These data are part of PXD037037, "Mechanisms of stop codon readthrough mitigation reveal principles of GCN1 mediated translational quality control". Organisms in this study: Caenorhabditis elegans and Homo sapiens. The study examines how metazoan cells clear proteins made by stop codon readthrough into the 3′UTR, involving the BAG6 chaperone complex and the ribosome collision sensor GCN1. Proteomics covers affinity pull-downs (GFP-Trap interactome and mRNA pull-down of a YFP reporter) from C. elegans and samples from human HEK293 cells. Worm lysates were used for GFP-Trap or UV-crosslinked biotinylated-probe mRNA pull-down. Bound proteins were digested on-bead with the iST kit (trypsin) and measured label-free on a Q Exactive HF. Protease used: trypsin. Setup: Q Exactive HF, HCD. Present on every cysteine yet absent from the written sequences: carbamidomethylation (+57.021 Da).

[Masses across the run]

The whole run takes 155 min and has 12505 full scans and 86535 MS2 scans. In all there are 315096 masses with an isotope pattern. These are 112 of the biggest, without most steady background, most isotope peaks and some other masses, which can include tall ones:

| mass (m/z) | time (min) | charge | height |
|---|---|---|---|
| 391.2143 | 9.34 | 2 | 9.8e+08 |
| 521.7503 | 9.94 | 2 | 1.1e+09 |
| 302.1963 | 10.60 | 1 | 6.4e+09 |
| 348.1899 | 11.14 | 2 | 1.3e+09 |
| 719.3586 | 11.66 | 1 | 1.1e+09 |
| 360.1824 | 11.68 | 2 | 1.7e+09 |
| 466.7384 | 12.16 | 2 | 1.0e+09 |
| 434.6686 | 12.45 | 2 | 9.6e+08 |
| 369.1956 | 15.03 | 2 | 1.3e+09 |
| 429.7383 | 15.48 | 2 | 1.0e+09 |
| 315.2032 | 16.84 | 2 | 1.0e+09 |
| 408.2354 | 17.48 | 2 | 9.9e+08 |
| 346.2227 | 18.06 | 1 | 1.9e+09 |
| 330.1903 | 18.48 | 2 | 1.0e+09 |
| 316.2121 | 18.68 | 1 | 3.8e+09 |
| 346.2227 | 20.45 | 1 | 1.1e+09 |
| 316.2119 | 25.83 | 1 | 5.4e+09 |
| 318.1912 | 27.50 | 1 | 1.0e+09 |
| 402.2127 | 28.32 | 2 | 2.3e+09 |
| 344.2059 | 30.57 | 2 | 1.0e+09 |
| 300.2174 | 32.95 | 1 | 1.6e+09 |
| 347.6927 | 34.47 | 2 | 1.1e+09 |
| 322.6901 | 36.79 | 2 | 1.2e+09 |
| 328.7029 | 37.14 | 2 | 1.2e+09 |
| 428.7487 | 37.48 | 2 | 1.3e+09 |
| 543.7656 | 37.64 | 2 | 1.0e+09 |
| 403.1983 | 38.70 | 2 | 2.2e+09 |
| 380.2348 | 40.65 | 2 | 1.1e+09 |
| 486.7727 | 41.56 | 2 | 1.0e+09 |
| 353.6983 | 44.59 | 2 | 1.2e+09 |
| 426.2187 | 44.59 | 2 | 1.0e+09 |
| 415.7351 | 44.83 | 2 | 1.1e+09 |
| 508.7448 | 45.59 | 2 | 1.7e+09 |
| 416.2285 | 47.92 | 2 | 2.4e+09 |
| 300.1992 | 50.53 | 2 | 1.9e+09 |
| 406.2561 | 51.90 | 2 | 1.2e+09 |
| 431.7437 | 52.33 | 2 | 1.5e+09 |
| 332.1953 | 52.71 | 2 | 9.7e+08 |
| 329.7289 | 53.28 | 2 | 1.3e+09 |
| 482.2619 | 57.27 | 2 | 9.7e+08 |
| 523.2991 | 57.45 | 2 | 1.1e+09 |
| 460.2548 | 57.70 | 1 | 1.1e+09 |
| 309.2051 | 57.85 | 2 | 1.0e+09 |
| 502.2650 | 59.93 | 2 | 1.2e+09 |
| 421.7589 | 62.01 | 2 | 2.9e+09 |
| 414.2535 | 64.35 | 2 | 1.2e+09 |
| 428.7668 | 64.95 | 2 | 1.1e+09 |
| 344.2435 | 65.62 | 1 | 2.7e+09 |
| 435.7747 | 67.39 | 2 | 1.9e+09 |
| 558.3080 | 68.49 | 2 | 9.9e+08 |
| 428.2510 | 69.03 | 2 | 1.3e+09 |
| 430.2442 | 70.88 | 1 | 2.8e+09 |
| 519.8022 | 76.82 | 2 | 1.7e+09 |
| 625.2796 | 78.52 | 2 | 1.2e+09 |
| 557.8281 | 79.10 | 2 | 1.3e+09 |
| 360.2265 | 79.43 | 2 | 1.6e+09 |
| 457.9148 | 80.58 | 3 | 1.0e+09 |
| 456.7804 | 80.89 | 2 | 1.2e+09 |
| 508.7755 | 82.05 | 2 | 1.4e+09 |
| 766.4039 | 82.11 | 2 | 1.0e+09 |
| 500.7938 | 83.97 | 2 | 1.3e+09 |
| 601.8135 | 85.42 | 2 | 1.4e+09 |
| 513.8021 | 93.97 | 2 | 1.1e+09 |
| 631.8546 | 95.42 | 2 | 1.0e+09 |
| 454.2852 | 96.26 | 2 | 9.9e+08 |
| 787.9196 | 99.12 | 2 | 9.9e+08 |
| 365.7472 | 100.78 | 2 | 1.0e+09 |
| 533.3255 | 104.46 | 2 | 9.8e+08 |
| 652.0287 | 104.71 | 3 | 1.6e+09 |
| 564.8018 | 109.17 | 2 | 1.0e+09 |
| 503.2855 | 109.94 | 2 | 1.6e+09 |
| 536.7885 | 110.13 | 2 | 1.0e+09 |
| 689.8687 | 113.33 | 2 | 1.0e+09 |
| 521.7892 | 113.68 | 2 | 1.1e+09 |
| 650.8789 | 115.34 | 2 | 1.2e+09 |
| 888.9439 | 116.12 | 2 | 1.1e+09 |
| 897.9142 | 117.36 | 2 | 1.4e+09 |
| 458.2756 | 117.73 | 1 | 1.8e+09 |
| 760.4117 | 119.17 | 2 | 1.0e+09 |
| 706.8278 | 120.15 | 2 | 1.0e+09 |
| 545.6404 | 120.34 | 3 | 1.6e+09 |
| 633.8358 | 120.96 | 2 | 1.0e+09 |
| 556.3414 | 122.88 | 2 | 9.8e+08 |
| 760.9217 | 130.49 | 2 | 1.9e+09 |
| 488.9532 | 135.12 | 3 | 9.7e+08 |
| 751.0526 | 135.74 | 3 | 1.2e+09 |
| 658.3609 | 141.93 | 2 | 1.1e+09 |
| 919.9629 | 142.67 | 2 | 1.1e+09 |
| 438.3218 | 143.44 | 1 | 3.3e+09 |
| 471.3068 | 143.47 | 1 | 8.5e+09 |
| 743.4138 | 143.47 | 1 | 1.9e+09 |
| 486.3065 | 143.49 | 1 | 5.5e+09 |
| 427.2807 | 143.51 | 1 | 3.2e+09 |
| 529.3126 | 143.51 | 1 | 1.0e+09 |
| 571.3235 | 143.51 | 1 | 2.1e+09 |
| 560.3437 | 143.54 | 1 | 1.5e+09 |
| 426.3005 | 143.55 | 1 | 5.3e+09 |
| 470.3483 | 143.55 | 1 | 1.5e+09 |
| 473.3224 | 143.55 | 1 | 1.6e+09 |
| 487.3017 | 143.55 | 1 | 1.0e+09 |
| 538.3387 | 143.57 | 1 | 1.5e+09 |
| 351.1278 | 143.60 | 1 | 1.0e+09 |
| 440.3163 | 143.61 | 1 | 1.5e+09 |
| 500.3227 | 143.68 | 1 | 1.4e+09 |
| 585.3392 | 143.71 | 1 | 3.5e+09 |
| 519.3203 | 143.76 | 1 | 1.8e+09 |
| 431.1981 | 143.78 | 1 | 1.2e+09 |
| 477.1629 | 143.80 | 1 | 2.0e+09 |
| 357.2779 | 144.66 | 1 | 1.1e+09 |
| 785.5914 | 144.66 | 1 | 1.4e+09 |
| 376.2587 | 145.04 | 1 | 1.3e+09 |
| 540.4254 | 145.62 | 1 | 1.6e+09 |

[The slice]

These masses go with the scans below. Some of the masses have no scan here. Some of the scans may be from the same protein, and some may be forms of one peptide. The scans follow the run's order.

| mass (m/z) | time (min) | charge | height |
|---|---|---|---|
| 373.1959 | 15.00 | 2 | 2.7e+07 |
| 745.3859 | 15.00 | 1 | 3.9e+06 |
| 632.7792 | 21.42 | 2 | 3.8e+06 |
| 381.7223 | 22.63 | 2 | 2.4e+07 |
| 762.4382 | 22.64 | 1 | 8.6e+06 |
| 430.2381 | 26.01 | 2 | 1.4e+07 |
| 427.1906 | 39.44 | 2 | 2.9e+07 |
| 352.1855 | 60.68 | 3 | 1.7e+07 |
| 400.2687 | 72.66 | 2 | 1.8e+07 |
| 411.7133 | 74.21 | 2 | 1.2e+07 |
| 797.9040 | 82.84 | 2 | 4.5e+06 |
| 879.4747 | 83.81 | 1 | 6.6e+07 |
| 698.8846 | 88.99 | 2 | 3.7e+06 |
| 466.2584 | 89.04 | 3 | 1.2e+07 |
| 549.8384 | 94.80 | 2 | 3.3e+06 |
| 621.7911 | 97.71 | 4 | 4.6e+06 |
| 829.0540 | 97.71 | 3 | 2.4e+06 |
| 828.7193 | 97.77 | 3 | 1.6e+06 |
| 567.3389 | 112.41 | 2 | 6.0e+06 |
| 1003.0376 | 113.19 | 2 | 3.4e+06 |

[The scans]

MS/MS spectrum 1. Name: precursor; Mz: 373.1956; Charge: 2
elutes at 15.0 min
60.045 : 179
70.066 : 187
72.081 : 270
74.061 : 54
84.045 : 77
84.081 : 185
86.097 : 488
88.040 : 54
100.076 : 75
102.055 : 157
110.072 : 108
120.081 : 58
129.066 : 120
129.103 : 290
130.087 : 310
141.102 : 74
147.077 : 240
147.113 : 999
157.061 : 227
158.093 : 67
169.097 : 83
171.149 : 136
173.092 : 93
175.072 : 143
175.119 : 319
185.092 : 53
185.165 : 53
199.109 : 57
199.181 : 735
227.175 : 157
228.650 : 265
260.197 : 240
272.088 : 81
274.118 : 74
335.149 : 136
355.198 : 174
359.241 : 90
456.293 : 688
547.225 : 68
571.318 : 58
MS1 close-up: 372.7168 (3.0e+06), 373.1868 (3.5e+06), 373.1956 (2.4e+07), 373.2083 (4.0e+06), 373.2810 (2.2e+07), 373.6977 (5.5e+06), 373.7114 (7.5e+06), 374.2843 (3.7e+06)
Proposed peptide: SSDPAIR
Confidence in the match: 0.98
Not ruled out: n/a
Peak annotations:
60.045 : 179 <a1>
70.066 : 187 <imm(P)>
72.081 : 270 <?>
74.061 : 54 <?>
84.045 : 77 <?>
84.081 : 185 <?>
86.097 : 488 <imm(L/I)>
88.040 : 54 <imm(D)>
100.076 : 75 <?>
102.055 : 157 <?>
110.072 : 108 <?>
120.081 : 58 <?>
129.066 : 120 <?>
129.103 : 290 <?>
130.087 : 310 <?>
141.102 : 74 <?>
147.077 : 240 <a2>
147.113 : 999 <?>
157.061 : 227 <b2-H2O>
158.093 : 67 <y1-NH3>
169.097 : 83 <?>
171.149 : 136 <?>
173.092 : 93 <?>
175.072 : 143 <b2>
175.119 : 319 <y1>
185.092 : 53 <?>
185.165 : 53 <?>
199.109 : 57 <?>
199.181 : 735 <?>
227.175 : 157 <?>
228.650 : 265 <y4²⁺>
260.197 : 240 <?>
272.088 : 81 <b3-H2O>
274.118 : 74 <?>
335.149 : 136 <?>
355.198 : 174 <?>
359.241 : 90 <y3>
456.293 : 688 <y4>
547.225 : 68 <?>
571.318 : 58 <y5>

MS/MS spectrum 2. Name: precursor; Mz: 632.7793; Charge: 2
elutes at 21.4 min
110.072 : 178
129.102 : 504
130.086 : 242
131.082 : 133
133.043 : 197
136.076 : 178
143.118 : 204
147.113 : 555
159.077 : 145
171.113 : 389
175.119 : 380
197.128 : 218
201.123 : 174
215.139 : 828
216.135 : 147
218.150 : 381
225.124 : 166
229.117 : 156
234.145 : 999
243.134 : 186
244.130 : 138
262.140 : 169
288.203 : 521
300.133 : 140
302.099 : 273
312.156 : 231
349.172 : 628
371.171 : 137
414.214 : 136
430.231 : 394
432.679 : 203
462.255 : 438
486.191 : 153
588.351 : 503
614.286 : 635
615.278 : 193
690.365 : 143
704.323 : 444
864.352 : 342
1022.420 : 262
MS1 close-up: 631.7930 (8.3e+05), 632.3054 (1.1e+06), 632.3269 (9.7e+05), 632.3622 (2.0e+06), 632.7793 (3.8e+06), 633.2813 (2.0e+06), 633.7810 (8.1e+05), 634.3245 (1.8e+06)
Proposed peptide: ELSACGGNEEAK
Confidence in the match: 0.90
Not ruled out: n/a
Peak annotations:
110.072 : 178 <?>
129.102 : 504 <y1-H2O>
130.086 : 242 <y1-NH3>
131.082 : 133 <?>
133.043 : 197 <imm(C(cam))>
136.076 : 178 <?>
143.118 : 204 <?>
147.113 : 555 <y1>
159.077 : 145 <?>
171.113 : 389 <?>
175.119 : 380 <?>
197.128 : 218 <?>
201.123 : 174 <y2-NH3>
215.139 : 828 <a2>
216.135 : 147 <?>
218.150 : 381 <y2>
225.124 : 166 <b2-H2O>
229.117 : 156 <?>
234.145 : 999 <?>
243.134 : 186 <b2>
244.130 : 138 <?>
262.140 : 169 <?>
288.203 : 521 <?>
300.133 : 140 <?>
302.099 : 273 <?>
312.156 : 231 <b3-H2O>
349.172 : 628 <?>
371.171 : 137 <?>
414.214 : 136 <?>
430.231 : 394 <?>
432.679 : 203 <y8²⁺>
462.255 : 438 <?>
486.191 : 153 <?>
588.351 : 503 <?>
614.286 : 635 <?>
615.278 : 193 <?>
690.365 : 143 <?>
704.323 : 444 <y7>
864.352 : 342 <y8>
1022.420 : 262 <y10>

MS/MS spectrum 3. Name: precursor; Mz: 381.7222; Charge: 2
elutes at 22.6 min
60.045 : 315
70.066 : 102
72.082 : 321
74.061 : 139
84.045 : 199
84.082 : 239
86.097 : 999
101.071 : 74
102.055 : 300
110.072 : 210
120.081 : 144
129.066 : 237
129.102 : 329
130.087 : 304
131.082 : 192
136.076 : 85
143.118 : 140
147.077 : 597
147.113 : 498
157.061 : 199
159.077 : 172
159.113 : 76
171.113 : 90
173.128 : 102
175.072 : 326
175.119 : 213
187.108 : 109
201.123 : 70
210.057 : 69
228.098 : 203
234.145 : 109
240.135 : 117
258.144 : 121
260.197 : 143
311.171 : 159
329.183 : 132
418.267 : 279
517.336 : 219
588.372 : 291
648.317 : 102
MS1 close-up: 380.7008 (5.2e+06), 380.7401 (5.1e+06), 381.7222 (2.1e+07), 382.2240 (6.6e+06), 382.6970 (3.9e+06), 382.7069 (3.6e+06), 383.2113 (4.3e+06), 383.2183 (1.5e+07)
Proposed peptide: SSAVSAIK
Confidence in the match: 0.99
Not ruled out: n/a
Peak annotations:
60.045 : 315 <a1>
70.066 : 102 <?>
72.082 : 321 <imm(V)>
74.061 : 139 <?>
84.045 : 199 <?>
84.082 : 239 <imm(K-NH3)>
86.097 : 999 <imm(L/I)>
101.071 : 74 <?>
102.055 : 300 <?>
110.072 : 210 <?>
120.081 : 144 <?>
129.066 : 237 <?>
129.102 : 329 <y1-H2O>
130.087 : 304 <y1-NH3>
131.082 : 192 <internal SA-CO>
136.076 : 85 <?>
143.118 : 140 <internal AV-CO>
147.077 : 597 <a2>
147.113 : 498 <y1>
157.061 : 199 <b2-H2O>
159.077 : 172 <internal SA>
159.113 : 76 <internal VS-CO>
171.113 : 90 <internal AV>
173.128 : 102 <?>
175.072 : 326 <b2>
175.119 : 213 <?>
187.108 : 109 <internal VS>
201.123 : 70 <y4-NH3²⁺>
210.057 : 69 <?>
228.098 : 203 <b3-H2O>
234.145 : 109 <?>
240.135 : 117 <internal SAV-H2O>
258.144 : 121 <internal SAV>
260.197 : 143 <y2>
311.171 : 159 <?>
329.183 : 132 <internal AVSA>
418.267 : 279 <y4>
517.336 : 219 <y5>
588.372 : 291 <y6>
648.317 : 102 <?>

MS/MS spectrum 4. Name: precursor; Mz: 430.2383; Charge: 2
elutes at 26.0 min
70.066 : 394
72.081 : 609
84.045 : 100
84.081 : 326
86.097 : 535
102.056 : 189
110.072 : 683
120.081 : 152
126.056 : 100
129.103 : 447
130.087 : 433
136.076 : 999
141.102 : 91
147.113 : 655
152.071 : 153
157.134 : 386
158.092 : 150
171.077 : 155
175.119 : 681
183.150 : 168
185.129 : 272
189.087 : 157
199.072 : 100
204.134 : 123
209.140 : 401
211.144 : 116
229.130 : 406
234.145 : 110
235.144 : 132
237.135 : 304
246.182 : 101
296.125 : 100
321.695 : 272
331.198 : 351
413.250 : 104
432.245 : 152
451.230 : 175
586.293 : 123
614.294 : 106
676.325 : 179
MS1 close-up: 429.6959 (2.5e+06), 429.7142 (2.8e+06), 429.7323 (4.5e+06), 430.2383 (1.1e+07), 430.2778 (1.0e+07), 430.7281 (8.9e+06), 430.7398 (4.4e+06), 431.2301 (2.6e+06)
Proposed peptide: HVVDYVK
Confidence in the match: 0.98
Not ruled out: n/a
Peak annotations:
70.066 : 394 <?>
72.081 : 609 <imm(V)>
84.045 : 100 <?>
84.081 : 326 <imm(K-NH3)>
86.097 : 535 <?>
102.056 : 189 <?>
110.072 : 683 <imm(H)>
120.081 : 152 <?>
126.056 : 100 <?>
129.103 : 447 <y1-H2O>
130.087 : 433 <y1-NH3>
136.076 : 999 <imm(Y)>
141.102 : 91 <?>
147.113 : 655 <y1>
152.071 : 153 <?>
157.134 : 386 <?>
158.092 : 150 <?>
171.077 : 155 <?>
175.119 : 681 <?>
183.150 : 168 <?>
185.129 : 272 <?>
189.087 : 157 <?>
199.072 : 100 <?>
204.134 : 123 <?>
209.140 : 401 <a2>
211.144 : 116 <?>
229.130 : 406 <?>
234.145 : 110 <?>
235.144 : 132 <?>
237.135 : 304 <b2>
246.182 : 101 <y2>
296.125 : 100 <?>
321.695 : 272 <?>
331.198 : 351 <?>
413.250 : 104 <?>
432.245 : 152 <?>
451.230 : 175 <b4>
586.293 : 123 <?>
614.294 : 106 <b5>
676.325 : 179 <?>

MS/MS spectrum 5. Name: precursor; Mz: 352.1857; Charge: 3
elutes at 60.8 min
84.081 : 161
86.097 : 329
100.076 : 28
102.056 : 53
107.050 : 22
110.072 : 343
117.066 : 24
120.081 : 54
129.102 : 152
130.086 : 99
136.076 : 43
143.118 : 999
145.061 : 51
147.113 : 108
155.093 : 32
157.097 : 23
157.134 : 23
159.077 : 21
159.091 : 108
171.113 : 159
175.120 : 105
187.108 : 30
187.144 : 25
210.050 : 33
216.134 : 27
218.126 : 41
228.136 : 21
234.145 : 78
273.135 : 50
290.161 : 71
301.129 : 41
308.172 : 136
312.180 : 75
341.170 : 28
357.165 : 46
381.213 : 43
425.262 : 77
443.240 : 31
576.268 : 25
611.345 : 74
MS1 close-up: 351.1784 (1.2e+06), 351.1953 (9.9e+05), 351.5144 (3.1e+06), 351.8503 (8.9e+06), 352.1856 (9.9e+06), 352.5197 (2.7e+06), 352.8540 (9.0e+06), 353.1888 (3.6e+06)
Proposed peptide: GLSGEWIHR
Confidence in the match: 0.55
Not ruled out: n/a
Peak annotations:
84.081 : 161 <?>
86.097 : 329 <imm(L/I)>
100.076 : 28 <?>
102.056 : 53 <imm(E)>
107.050 : 22 <?>
110.072 : 343 <imm(H)>
117.066 : 24 <internal SG-CO>
120.081 : 54 <?>
129.102 : 152 <?>
130.086 : 99 <?>
136.076 : 43 <?>
143.118 : 999 <a2>
145.061 : 51 <internal SG>
147.113 : 108 <?>
155.093 : 32 <?>
157.097 : 23 <?>
157.134 : 23 <?>
159.077 : 21 <?>
159.091 : 108 <imm(W)>
171.113 : 159 <b2>
175.120 : 105 <y1>
187.108 : 30 <?>
187.144 : 25 <?>
210.050 : 33 <?>
216.134 : 27 <?>
218.126 : 41 <?>
228.136 : 21 <?>
234.145 : 78 <?>
273.135 : 50 <?>
290.161 : 71 <?>
301.129 : 41 <?>
308.172 : 136 <?>
312.180 : 75 <y2>
341.170 : 28 <?>
357.165 : 46 <?>
381.213 : 43 <?>
425.262 : 77 <y3>
443.240 : 31 <?>
576.268 : 25 <?>
611.345 : 74 <y4>

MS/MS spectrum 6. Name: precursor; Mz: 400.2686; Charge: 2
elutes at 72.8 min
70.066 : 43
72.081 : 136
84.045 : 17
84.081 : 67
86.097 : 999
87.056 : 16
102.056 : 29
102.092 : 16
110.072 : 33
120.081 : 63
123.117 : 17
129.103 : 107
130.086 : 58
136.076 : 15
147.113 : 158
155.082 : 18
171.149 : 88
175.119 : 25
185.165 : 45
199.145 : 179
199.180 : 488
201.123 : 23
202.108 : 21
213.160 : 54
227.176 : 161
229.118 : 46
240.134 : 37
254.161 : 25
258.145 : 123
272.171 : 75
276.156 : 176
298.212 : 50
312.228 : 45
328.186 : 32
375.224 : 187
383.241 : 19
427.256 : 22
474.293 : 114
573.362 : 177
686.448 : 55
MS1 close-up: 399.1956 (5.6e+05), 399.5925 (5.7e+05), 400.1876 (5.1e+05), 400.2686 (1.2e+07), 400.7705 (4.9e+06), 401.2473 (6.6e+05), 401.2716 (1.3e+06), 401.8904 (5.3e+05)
Proposed peptide: LLVVVEK
Confidence in the match: 0.98
Not ruled out: n/a
Peak annotations:
70.066 : 43 <?>
72.081 : 136 <imm(V)>
84.045 : 17 <imm(E-H2O)>
84.081 : 67 <imm(K-NH3)>
86.097 : 999 <imm(L/I)>
87.056 : 16 <?>
102.056 : 29 <imm(E)>
102.092 : 16 <?>
110.072 : 33 <?>
120.081 : 63 <?>
123.117 : 17 <?>
129.103 : 107 <y1-H2O>
130.086 : 58 <y1-NH3>
136.076 : 15 <?>
147.113 : 158 <y1>
155.082 : 18 <?>
171.149 : 88 <internal VV-CO>
175.119 : 25 <?>
185.165 : 45 <internal LV-CO>
199.145 : 179 <internal VV>
199.180 : 488 <a2>
201.123 : 23 <internal VE-CO>
202.108 : 21 <?>
213.160 : 54 <internal LV>
227.176 : 161 <b2>
229.118 : 46 <internal VE>
240.134 : 37 <?>
254.161 : 25 <?>
258.145 : 123 <y2-H2O>
272.171 : 75 <?>
276.156 : 176 <y2>
298.212 : 50 <internal VVV>
312.228 : 45 <internal LVV>
328.186 : 32 <internal VVE>
375.224 : 187 <y3>
383.241 : 19 <?>
427.256 : 22 <internal VVVE>
474.293 : 114 <y4>
573.362 : 177 <y5>
686.448 : 55 <y6>

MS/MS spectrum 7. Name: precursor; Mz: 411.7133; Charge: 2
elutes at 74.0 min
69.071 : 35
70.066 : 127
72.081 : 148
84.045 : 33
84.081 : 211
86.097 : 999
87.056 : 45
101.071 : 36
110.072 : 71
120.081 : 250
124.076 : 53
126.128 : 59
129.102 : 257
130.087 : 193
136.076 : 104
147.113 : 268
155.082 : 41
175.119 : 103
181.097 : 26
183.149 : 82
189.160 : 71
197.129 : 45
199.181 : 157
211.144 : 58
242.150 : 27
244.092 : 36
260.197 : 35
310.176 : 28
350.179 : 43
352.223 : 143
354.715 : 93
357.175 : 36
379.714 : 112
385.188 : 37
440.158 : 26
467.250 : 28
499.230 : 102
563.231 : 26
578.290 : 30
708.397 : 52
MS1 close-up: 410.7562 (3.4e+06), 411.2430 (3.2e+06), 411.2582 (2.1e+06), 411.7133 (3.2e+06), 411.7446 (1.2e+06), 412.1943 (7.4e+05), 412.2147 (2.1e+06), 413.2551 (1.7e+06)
Proposed peptide: no confident match

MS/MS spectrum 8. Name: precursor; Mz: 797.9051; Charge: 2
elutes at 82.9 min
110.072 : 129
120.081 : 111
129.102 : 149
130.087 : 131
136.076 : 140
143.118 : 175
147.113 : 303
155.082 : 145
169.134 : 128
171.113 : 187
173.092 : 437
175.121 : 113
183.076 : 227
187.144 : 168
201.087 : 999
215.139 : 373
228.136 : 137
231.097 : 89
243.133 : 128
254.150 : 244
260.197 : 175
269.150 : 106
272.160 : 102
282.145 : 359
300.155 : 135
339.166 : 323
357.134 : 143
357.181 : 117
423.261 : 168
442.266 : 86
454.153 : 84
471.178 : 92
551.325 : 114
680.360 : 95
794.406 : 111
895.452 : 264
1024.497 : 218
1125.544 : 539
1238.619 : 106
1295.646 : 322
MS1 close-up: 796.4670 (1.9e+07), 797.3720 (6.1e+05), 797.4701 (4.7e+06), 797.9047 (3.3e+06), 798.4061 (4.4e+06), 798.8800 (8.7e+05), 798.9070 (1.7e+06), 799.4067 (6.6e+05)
Proposed peptide: EAVGLTETNEQYIK
Confidence in the match: 0.99
Not ruled out: n/a
Peak annotations:
110.072 : 129 <?>
120.081 : 111 <?>
129.102 : 149 <y1-H2O>
130.087 : 131 <y1-NH3>
136.076 : 140 <imm(Y)>
143.118 : 175 <internal AV-CO>
147.113 : 303 <y1>
155.082 : 145 <?>
169.134 : 128 <?>
171.113 : 187 <internal AV>
173.092 : 437 <a2>
175.121 : 113 <?>
183.076 : 227 <b2-H2O>
187.144 : 168 <internal LT-CO>
201.087 : 999 <b2>
215.139 : 373 <internal LT>
228.136 : 137 <internal AVG>
231.097 : 89 <internal TE>
243.133 : 128 <?>
254.150 : 244 <?>
260.197 : 175 <y2>
269.150 : 106 <?>
272.160 : 102 <a3>
282.145 : 359 <b3-H2O>
300.155 : 135 <b3>
339.166 : 323 <b4-H2O>
357.134 : 143 <?>
357.181 : 117 <b4>
423.261 : 168 <y3>
442.266 : 86 <?>
454.153 : 84 <?>
471.178 : 92 <?>
551.325 : 114 <y4>
680.360 : 95 <y5>
794.406 : 111 <y6>
895.452 : 264 <y7>
1024.497 : 218 <y8>
1125.544 : 539 <y9>
1238.619 : 106 <y10>
1295.646 : 322 <y11>

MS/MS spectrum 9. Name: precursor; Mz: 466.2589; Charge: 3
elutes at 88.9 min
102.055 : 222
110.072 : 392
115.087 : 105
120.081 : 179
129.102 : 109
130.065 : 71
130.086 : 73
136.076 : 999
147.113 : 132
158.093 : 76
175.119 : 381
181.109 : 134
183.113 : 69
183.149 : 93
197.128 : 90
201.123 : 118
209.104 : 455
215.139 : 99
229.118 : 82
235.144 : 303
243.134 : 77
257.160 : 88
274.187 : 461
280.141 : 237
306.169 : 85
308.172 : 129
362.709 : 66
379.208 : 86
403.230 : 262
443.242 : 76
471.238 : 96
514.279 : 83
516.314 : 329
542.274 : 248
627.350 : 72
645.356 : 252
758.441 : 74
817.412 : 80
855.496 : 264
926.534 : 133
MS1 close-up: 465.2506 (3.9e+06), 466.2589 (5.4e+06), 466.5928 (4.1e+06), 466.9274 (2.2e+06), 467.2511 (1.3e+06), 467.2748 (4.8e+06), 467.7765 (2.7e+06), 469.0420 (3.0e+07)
Proposed peptide: YVAHAPLELEVR
Confidence in the match: 0.99
Not ruled out: n/a
Peak annotations:
102.055 : 222 <imm(E)>
110.072 : 392 <imm(H)>
115.087 : 105 <?>
120.081 : 179 <?>
129.102 : 109 <?>
130.065 : 71 <?>
130.086 : 73 <?>
136.076 : 999 <imm(Y)>
147.113 : 132 <?>
158.093 : 76 <y1-NH3>
175.119 : 381 <y1>
181.109 : 134 <internal AH-CO>
183.113 : 69 <?>
183.149 : 93 <?>
197.128 : 90 <?>
201.123 : 118 <internal EV-CO>
209.104 : 455 <internal AH>
215.139 : 99 <internal LE-CO>
229.118 : 82 <internal EV>
235.144 : 303 <a2>
243.134 : 77 <internal LE>
257.160 : 88 <y2-NH3>
274.187 : 461 <y2>
280.141 : 237 <internal AHA>
306.169 : 85 <?>
308.172 : 129 <internal VAH>
362.709 : 66 <?>
379.208 : 86 <internal VAHA>
403.230 : 262 <y3>
443.242 : 76 <a4>
471.238 : 96 <b4>
514.279 : 83 <a5>
516.314 : 329 <y4>
542.274 : 248 <b5>
627.350 : 72 <y5-H2O>
645.356 : 252 <y5>
758.441 : 74 <y6>
817.412 : 80 <?>
855.496 : 264 <y7>
926.534 : 133 <y8>

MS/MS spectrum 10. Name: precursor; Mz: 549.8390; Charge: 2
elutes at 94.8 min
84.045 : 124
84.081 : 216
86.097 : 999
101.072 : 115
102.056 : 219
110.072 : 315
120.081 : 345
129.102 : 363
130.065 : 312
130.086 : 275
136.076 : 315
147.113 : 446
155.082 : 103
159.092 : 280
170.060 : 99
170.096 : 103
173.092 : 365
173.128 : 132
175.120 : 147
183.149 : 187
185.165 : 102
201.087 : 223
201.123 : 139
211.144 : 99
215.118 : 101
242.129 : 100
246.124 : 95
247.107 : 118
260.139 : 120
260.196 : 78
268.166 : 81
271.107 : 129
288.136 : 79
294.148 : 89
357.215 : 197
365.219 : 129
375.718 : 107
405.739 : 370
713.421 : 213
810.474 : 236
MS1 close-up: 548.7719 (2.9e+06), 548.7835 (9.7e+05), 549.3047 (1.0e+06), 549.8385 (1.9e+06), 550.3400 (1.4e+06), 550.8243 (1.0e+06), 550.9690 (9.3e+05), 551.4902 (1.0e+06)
Proposed peptide: QYLLLHALK
Confidence in the match: 0.55
Not ruled out: n/a
Peak annotations:
84.045 : 124 <imm(Q-NH3)>
84.081 : 216 <imm(K-NH3)>
86.097 : 999 <imm(L/I)>
101.072 : 115 <a1>
102.056 : 219 <?>
110.072 : 315 <imm(H)>
120.081 : 345 <?>
129.102 : 363 <y1-H2O>
130.065 : 312 <?>
130.086 : 275 <y1-NH3>
136.076 : 315 <imm(Y)>
147.113 : 446 <y1>
155.082 : 103 <?>
159.092 : 280 <?>
170.060 : 99 <?>
170.096 : 103 <?>
173.092 : 365 <?>
173.128 : 132 <?>
175.120 : 147 <?>
183.149 : 187 <?>
185.165 : 102 <?>
201.087 : 223 <?>
201.123 : 139 <?>
211.144 : 99 <?>
215.118 : 101 <?>
242.129 : 100 <?>
246.124 : 95 <?>
247.107 : 118 <?>
260.139 : 120 <?>
260.196 : 78 <y2>
268.166 : 81 <?>
271.107 : 129 <?>
288.136 : 79 <?>
294.148 : 89 <?>
357.215 : 197 <?>
365.219 : 129 <?>
375.718 : 107 <b6-H2O²⁺>
405.739 : 370 <?>
713.421 : 213 <?>
810.474 : 236 <?>

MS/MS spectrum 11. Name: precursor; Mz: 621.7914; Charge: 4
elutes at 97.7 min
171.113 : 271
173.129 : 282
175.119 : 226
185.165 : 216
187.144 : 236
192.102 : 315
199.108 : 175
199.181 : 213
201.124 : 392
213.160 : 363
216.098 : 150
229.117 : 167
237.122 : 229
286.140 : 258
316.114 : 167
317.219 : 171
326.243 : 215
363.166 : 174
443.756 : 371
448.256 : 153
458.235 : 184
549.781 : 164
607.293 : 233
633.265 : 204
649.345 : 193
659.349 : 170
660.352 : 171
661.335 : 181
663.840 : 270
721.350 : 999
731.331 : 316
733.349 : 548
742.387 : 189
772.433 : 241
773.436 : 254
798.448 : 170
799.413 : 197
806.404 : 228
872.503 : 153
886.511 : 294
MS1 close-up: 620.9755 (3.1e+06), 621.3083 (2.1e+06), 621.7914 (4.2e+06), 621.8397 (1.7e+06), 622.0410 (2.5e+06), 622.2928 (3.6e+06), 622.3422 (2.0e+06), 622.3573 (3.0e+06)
Proposed peptide: VAEDAEEEGIDIDSEIREHAEK
Confidence in the match: 0.90
Not ruled out: n/a
Peak annotations:
171.113 : 271 <b2>
173.129 : 282 <?>
175.119 : 226 <?>
185.165 : 216 <?>
187.144 : 236 <?>
192.102 : 315 <?>
199.108 : 175 <?>
199.181 : 213 <?>
201.124 : 392 <?>
213.160 : 363 <?>
216.098 : 150 <?>
229.117 : 167 <?>
237.122 : 229 <?>
286.140 : 258 <internal GID>
316.114 : 167 <internal AED>
317.219 : 171 <?>
326.243 : 215 <?>
363.166 : 174 <?>
443.756 : 371 <?>
448.256 : 153 <?>
458.235 : 184 <?>
549.781 : 164 <y9²⁺>
607.293 : 233 <y10²⁺>
633.265 : 204 <?>
649.345 : 193 <?>
659.349 : 170 <?>
660.352 : 171 <?>
661.335 : 181 <?>
663.840 : 270 <y11²⁺>
721.350 : 999 <y12²⁺>
731.331 : 316 <?>
733.349 : 548 <?>
742.387 : 189 <?>
772.433 : 241 <?>
773.436 : 254 <?>
798.448 : 170 <?>
799.413 : 197 <?>
806.404 : 228 <y14²⁺>
872.503 : 153 <?>
886.511 : 294 <?>

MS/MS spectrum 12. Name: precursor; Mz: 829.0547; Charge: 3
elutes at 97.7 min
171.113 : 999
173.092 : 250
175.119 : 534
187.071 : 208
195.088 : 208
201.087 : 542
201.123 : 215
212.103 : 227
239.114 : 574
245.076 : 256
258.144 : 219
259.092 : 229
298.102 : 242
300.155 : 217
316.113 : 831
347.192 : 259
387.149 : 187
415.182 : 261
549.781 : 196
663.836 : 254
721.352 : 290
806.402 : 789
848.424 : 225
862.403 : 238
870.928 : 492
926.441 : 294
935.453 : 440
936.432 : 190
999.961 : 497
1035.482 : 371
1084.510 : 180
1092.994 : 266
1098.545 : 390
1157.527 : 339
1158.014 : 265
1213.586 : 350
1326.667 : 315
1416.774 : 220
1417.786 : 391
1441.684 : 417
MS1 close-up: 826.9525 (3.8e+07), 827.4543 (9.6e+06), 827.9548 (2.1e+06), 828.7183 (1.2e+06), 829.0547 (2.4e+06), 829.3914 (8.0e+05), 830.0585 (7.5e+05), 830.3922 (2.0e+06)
Proposed peptide: VAEDAEEEGIDIDSEIREHAEK picked at isotope +1
Confidence in the match: 0.99
Not ruled out: n/a
Peak annotations:
171.113 : 999 <b2>
173.092 : 250 <internal AE-CO>
175.119 : 534 <?>
187.071 : 208 <internal DA>
195.088 : 208 <?>
201.087 : 542 <internal AE>
201.123 : 215 <?>
212.103 : 227 <?>
239.114 : 574 <?>
245.076 : 256 <internal ED>
258.144 : 219 <y2-H2O>
259.092 : 229 <internal EE>
298.102 : 242 <internal AED-H2O>
300.155 : 217 <b3>
316.113 : 831 <internal AED>
347.192 : 259 <y3>
387.149 : 187 <internal AEDA>
415.182 : 261 <b4>
549.781 : 196 <y9²⁺>
663.836 : 254 <y11²⁺>
721.352 : 290 <y12²⁺>
806.402 : 789 <y14²⁺>
848.424 : 225 <?>
862.403 : 238 <y15-NH3²⁺>
870.928 : 492 <y15²⁺>
926.441 : 294 <y16-H2O²⁺>
935.453 : 440 <y16²⁺>
936.432 : 190 <b17²⁺>
999.961 : 497 <y17²⁺>
1035.482 : 371 <y18²⁺>
1084.510 : 180 <?>
1092.994 : 266 <y19²⁺>
1098.545 : 390 <y9>
1157.527 : 339 <y20²⁺>
1158.014 : 265 <?>
1213.586 : 350 <y10>
1326.667 : 315 <y11>
1416.774 : 220 <?>
1417.786 : 391 <?>
1441.684 : 417 <y12>

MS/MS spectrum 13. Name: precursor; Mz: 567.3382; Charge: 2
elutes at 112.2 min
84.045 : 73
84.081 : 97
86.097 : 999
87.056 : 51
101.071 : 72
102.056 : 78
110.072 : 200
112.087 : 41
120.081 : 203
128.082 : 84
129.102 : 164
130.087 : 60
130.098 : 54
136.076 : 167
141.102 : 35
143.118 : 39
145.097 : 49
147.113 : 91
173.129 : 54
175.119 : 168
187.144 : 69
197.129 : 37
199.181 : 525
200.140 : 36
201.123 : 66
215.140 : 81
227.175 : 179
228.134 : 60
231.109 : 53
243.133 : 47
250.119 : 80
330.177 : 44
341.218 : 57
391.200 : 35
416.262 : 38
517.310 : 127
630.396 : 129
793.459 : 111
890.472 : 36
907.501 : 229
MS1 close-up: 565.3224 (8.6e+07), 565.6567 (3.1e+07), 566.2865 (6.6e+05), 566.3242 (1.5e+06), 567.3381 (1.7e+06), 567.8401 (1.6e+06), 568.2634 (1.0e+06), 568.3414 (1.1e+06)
Proposed peptide: LLNYLTLQR
Confidence in the match: 0.99
Not ruled out: n/a
Peak annotations:
84.045 : 73 <imm(Q-NH3)>
84.081 : 97 <?>
86.097 : 999 <imm(L/I)>
87.056 : 51 <imm(N)>
101.071 : 72 <imm(Q)>
102.056 : 78 <?>
110.072 : 200 <?>
112.087 : 41 <imm(R-NH3)>
120.081 : 203 <?>
128.082 : 84 <?>
129.102 : 164 <?>
130.087 : 60 <?>
130.098 : 54 <?>
136.076 : 167 <imm(Y)>
141.102 : 35 <?>
143.118 : 39 <?>
145.097 : 49 <?>
147.113 : 91 <?>
173.129 : 54 <?>
175.119 : 168 <y1>
187.144 : 69 <internal LT-CO>
197.129 : 37 <internal LT-H2O>
199.181 : 525 <a2>
200.140 : 36 <internal LN-CO>
201.123 : 66 <?>
215.140 : 81 <internal LT>
227.175 : 179 <b2>
228.134 : 60 <internal LN>
231.109 : 53 <?>
243.133 : 47 <?>
250.119 : 80 <?>
330.177 : 44 <?>
341.218 : 57 <b3>
391.200 : 35 <internal LNY>
416.262 : 38 <y3>
517.310 : 127 <y4>
630.396 : 129 <y5>
793.459 : 111 <y6>
890.472 : 36 <y7-NH3>
907.501 : 229 <y7>

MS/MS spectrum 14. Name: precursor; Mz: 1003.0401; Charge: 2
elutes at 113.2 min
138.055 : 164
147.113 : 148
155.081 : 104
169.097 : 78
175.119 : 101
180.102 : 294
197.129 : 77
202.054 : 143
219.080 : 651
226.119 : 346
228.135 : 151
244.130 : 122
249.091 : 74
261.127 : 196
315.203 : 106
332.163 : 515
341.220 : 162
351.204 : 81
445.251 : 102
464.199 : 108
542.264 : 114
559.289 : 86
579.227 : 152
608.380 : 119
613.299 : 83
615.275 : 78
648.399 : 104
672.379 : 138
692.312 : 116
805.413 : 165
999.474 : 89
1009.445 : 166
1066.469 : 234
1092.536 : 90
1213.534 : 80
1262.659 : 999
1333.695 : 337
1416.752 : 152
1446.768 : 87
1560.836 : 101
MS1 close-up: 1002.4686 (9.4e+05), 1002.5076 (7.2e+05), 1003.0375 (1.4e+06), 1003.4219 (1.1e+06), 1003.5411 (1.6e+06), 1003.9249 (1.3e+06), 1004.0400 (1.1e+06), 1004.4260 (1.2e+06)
Proposed peptide: AM(+15.99)ILNLAPSASSNATTTVVK
Confidence in the match: 0.90
Not ruled out: n/a
Peak annotations:
138.055 : 164 <?>
147.113 : 148 <y1>
155.081 : 104 <b2-CH4SO>
169.097 : 78 <internal AP>
175.119 : 101 <?>
180.102 : 294 <?>
197.129 : 77 <?>
202.054 : 143 <?>
219.080 : 651 <b2>
226.119 : 346 <?>
228.135 : 151 <internal LN>
244.130 : 122 <?>
249.091 : 74 <?>
261.127 : 196 <internal M(+15.99)I>
315.203 : 106 <?>
332.163 : 515 <b3>
341.220 : 162 <internal ILN>
351.204 : 81 <?>
445.251 : 102 <b4>
464.199 : 108 <?>
542.264 : 114 <b5-NH3>
559.289 : 86 <b5>
579.227 : 152 <?>
608.380 : 119 <b6-CH4SO>
613.299 : 83 <?>
615.275 : 78 <?>
648.399 : 104 <y6>
672.379 : 138 <b6>
692.312 : 116 <?>
805.413 : 165 <?>
999.474 : 89 <?>
1009.445 : 166 <?>
1066.469 : 234 <?>
1092.536 : 90 <?>
1213.534 : 80 <?>
1262.659 : 999 <y13>
1333.695 : 337 <y14>
1416.752 : 152 <?>
1446.768 : 87 <y15>
1560.836 : 101 <y16>

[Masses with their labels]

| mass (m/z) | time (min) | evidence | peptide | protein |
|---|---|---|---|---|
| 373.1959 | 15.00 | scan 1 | SSDPAIR | cand-1 |
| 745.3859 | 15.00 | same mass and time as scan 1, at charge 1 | SSDPAIR | cand-1 |
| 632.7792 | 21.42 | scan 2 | ELSACGGNEEAK | cand-1 |
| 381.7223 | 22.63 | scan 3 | SSAVSAIK | cand-1 |
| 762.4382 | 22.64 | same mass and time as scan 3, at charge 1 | SSAVSAIK | cand-1 |
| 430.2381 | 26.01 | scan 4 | HVVDYVK | cand-1 |
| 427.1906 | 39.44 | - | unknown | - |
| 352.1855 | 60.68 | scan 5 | GLSGEWIHR (uncertain) | mig-14, if the peptide is right |
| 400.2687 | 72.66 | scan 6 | LLVVVEK | cand-1 |
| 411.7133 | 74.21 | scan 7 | unknown | - |
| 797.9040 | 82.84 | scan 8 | EAVGLTETNEQYIK | ric-3 |
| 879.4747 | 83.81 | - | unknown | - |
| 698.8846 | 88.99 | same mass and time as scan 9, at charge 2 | YVAHAPLELEVR | mig-14 |
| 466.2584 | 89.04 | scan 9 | YVAHAPLELEVR | mig-14 |
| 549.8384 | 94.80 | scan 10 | QYLLLHALK (uncertain) | cand-1, if the peptide is right |
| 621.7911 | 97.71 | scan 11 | VAEDAEEEGIDIDSEIREHAEK | ric-3 |
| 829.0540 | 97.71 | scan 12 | VAEDAEEEGIDIDSEIREHAEK picked at isotope +1 | ric-3 |
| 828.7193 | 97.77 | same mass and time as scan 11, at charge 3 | VAEDAEEEGIDIDSEIREHAEK | ric-3 |
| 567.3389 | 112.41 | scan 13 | LLNYLTLQR | cand-1 |
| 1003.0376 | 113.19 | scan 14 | AM(+15.99)ILNLAPSASSNATTTVVK | cand-1 |

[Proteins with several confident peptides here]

- Scans 1, 2, 3, 4, 6, 13 and 14: 7 peptides of Cullin-associated NEDD8-dissociated protein 1 (cand-1, G5ED41). These scans cover residues 112-131, 582-593, 595-601, 680-686, 1016-1030 and 1162-1170 of its 1274 residues. Scan 10 may belong here too.
- Scans 8, 11 and 12: 2 peptides of Resistance to inhibitors of cholinesterase protein 3 (ric-3, Q22472). These scans cover residues 237-250 and 342-363 of its 378 residues.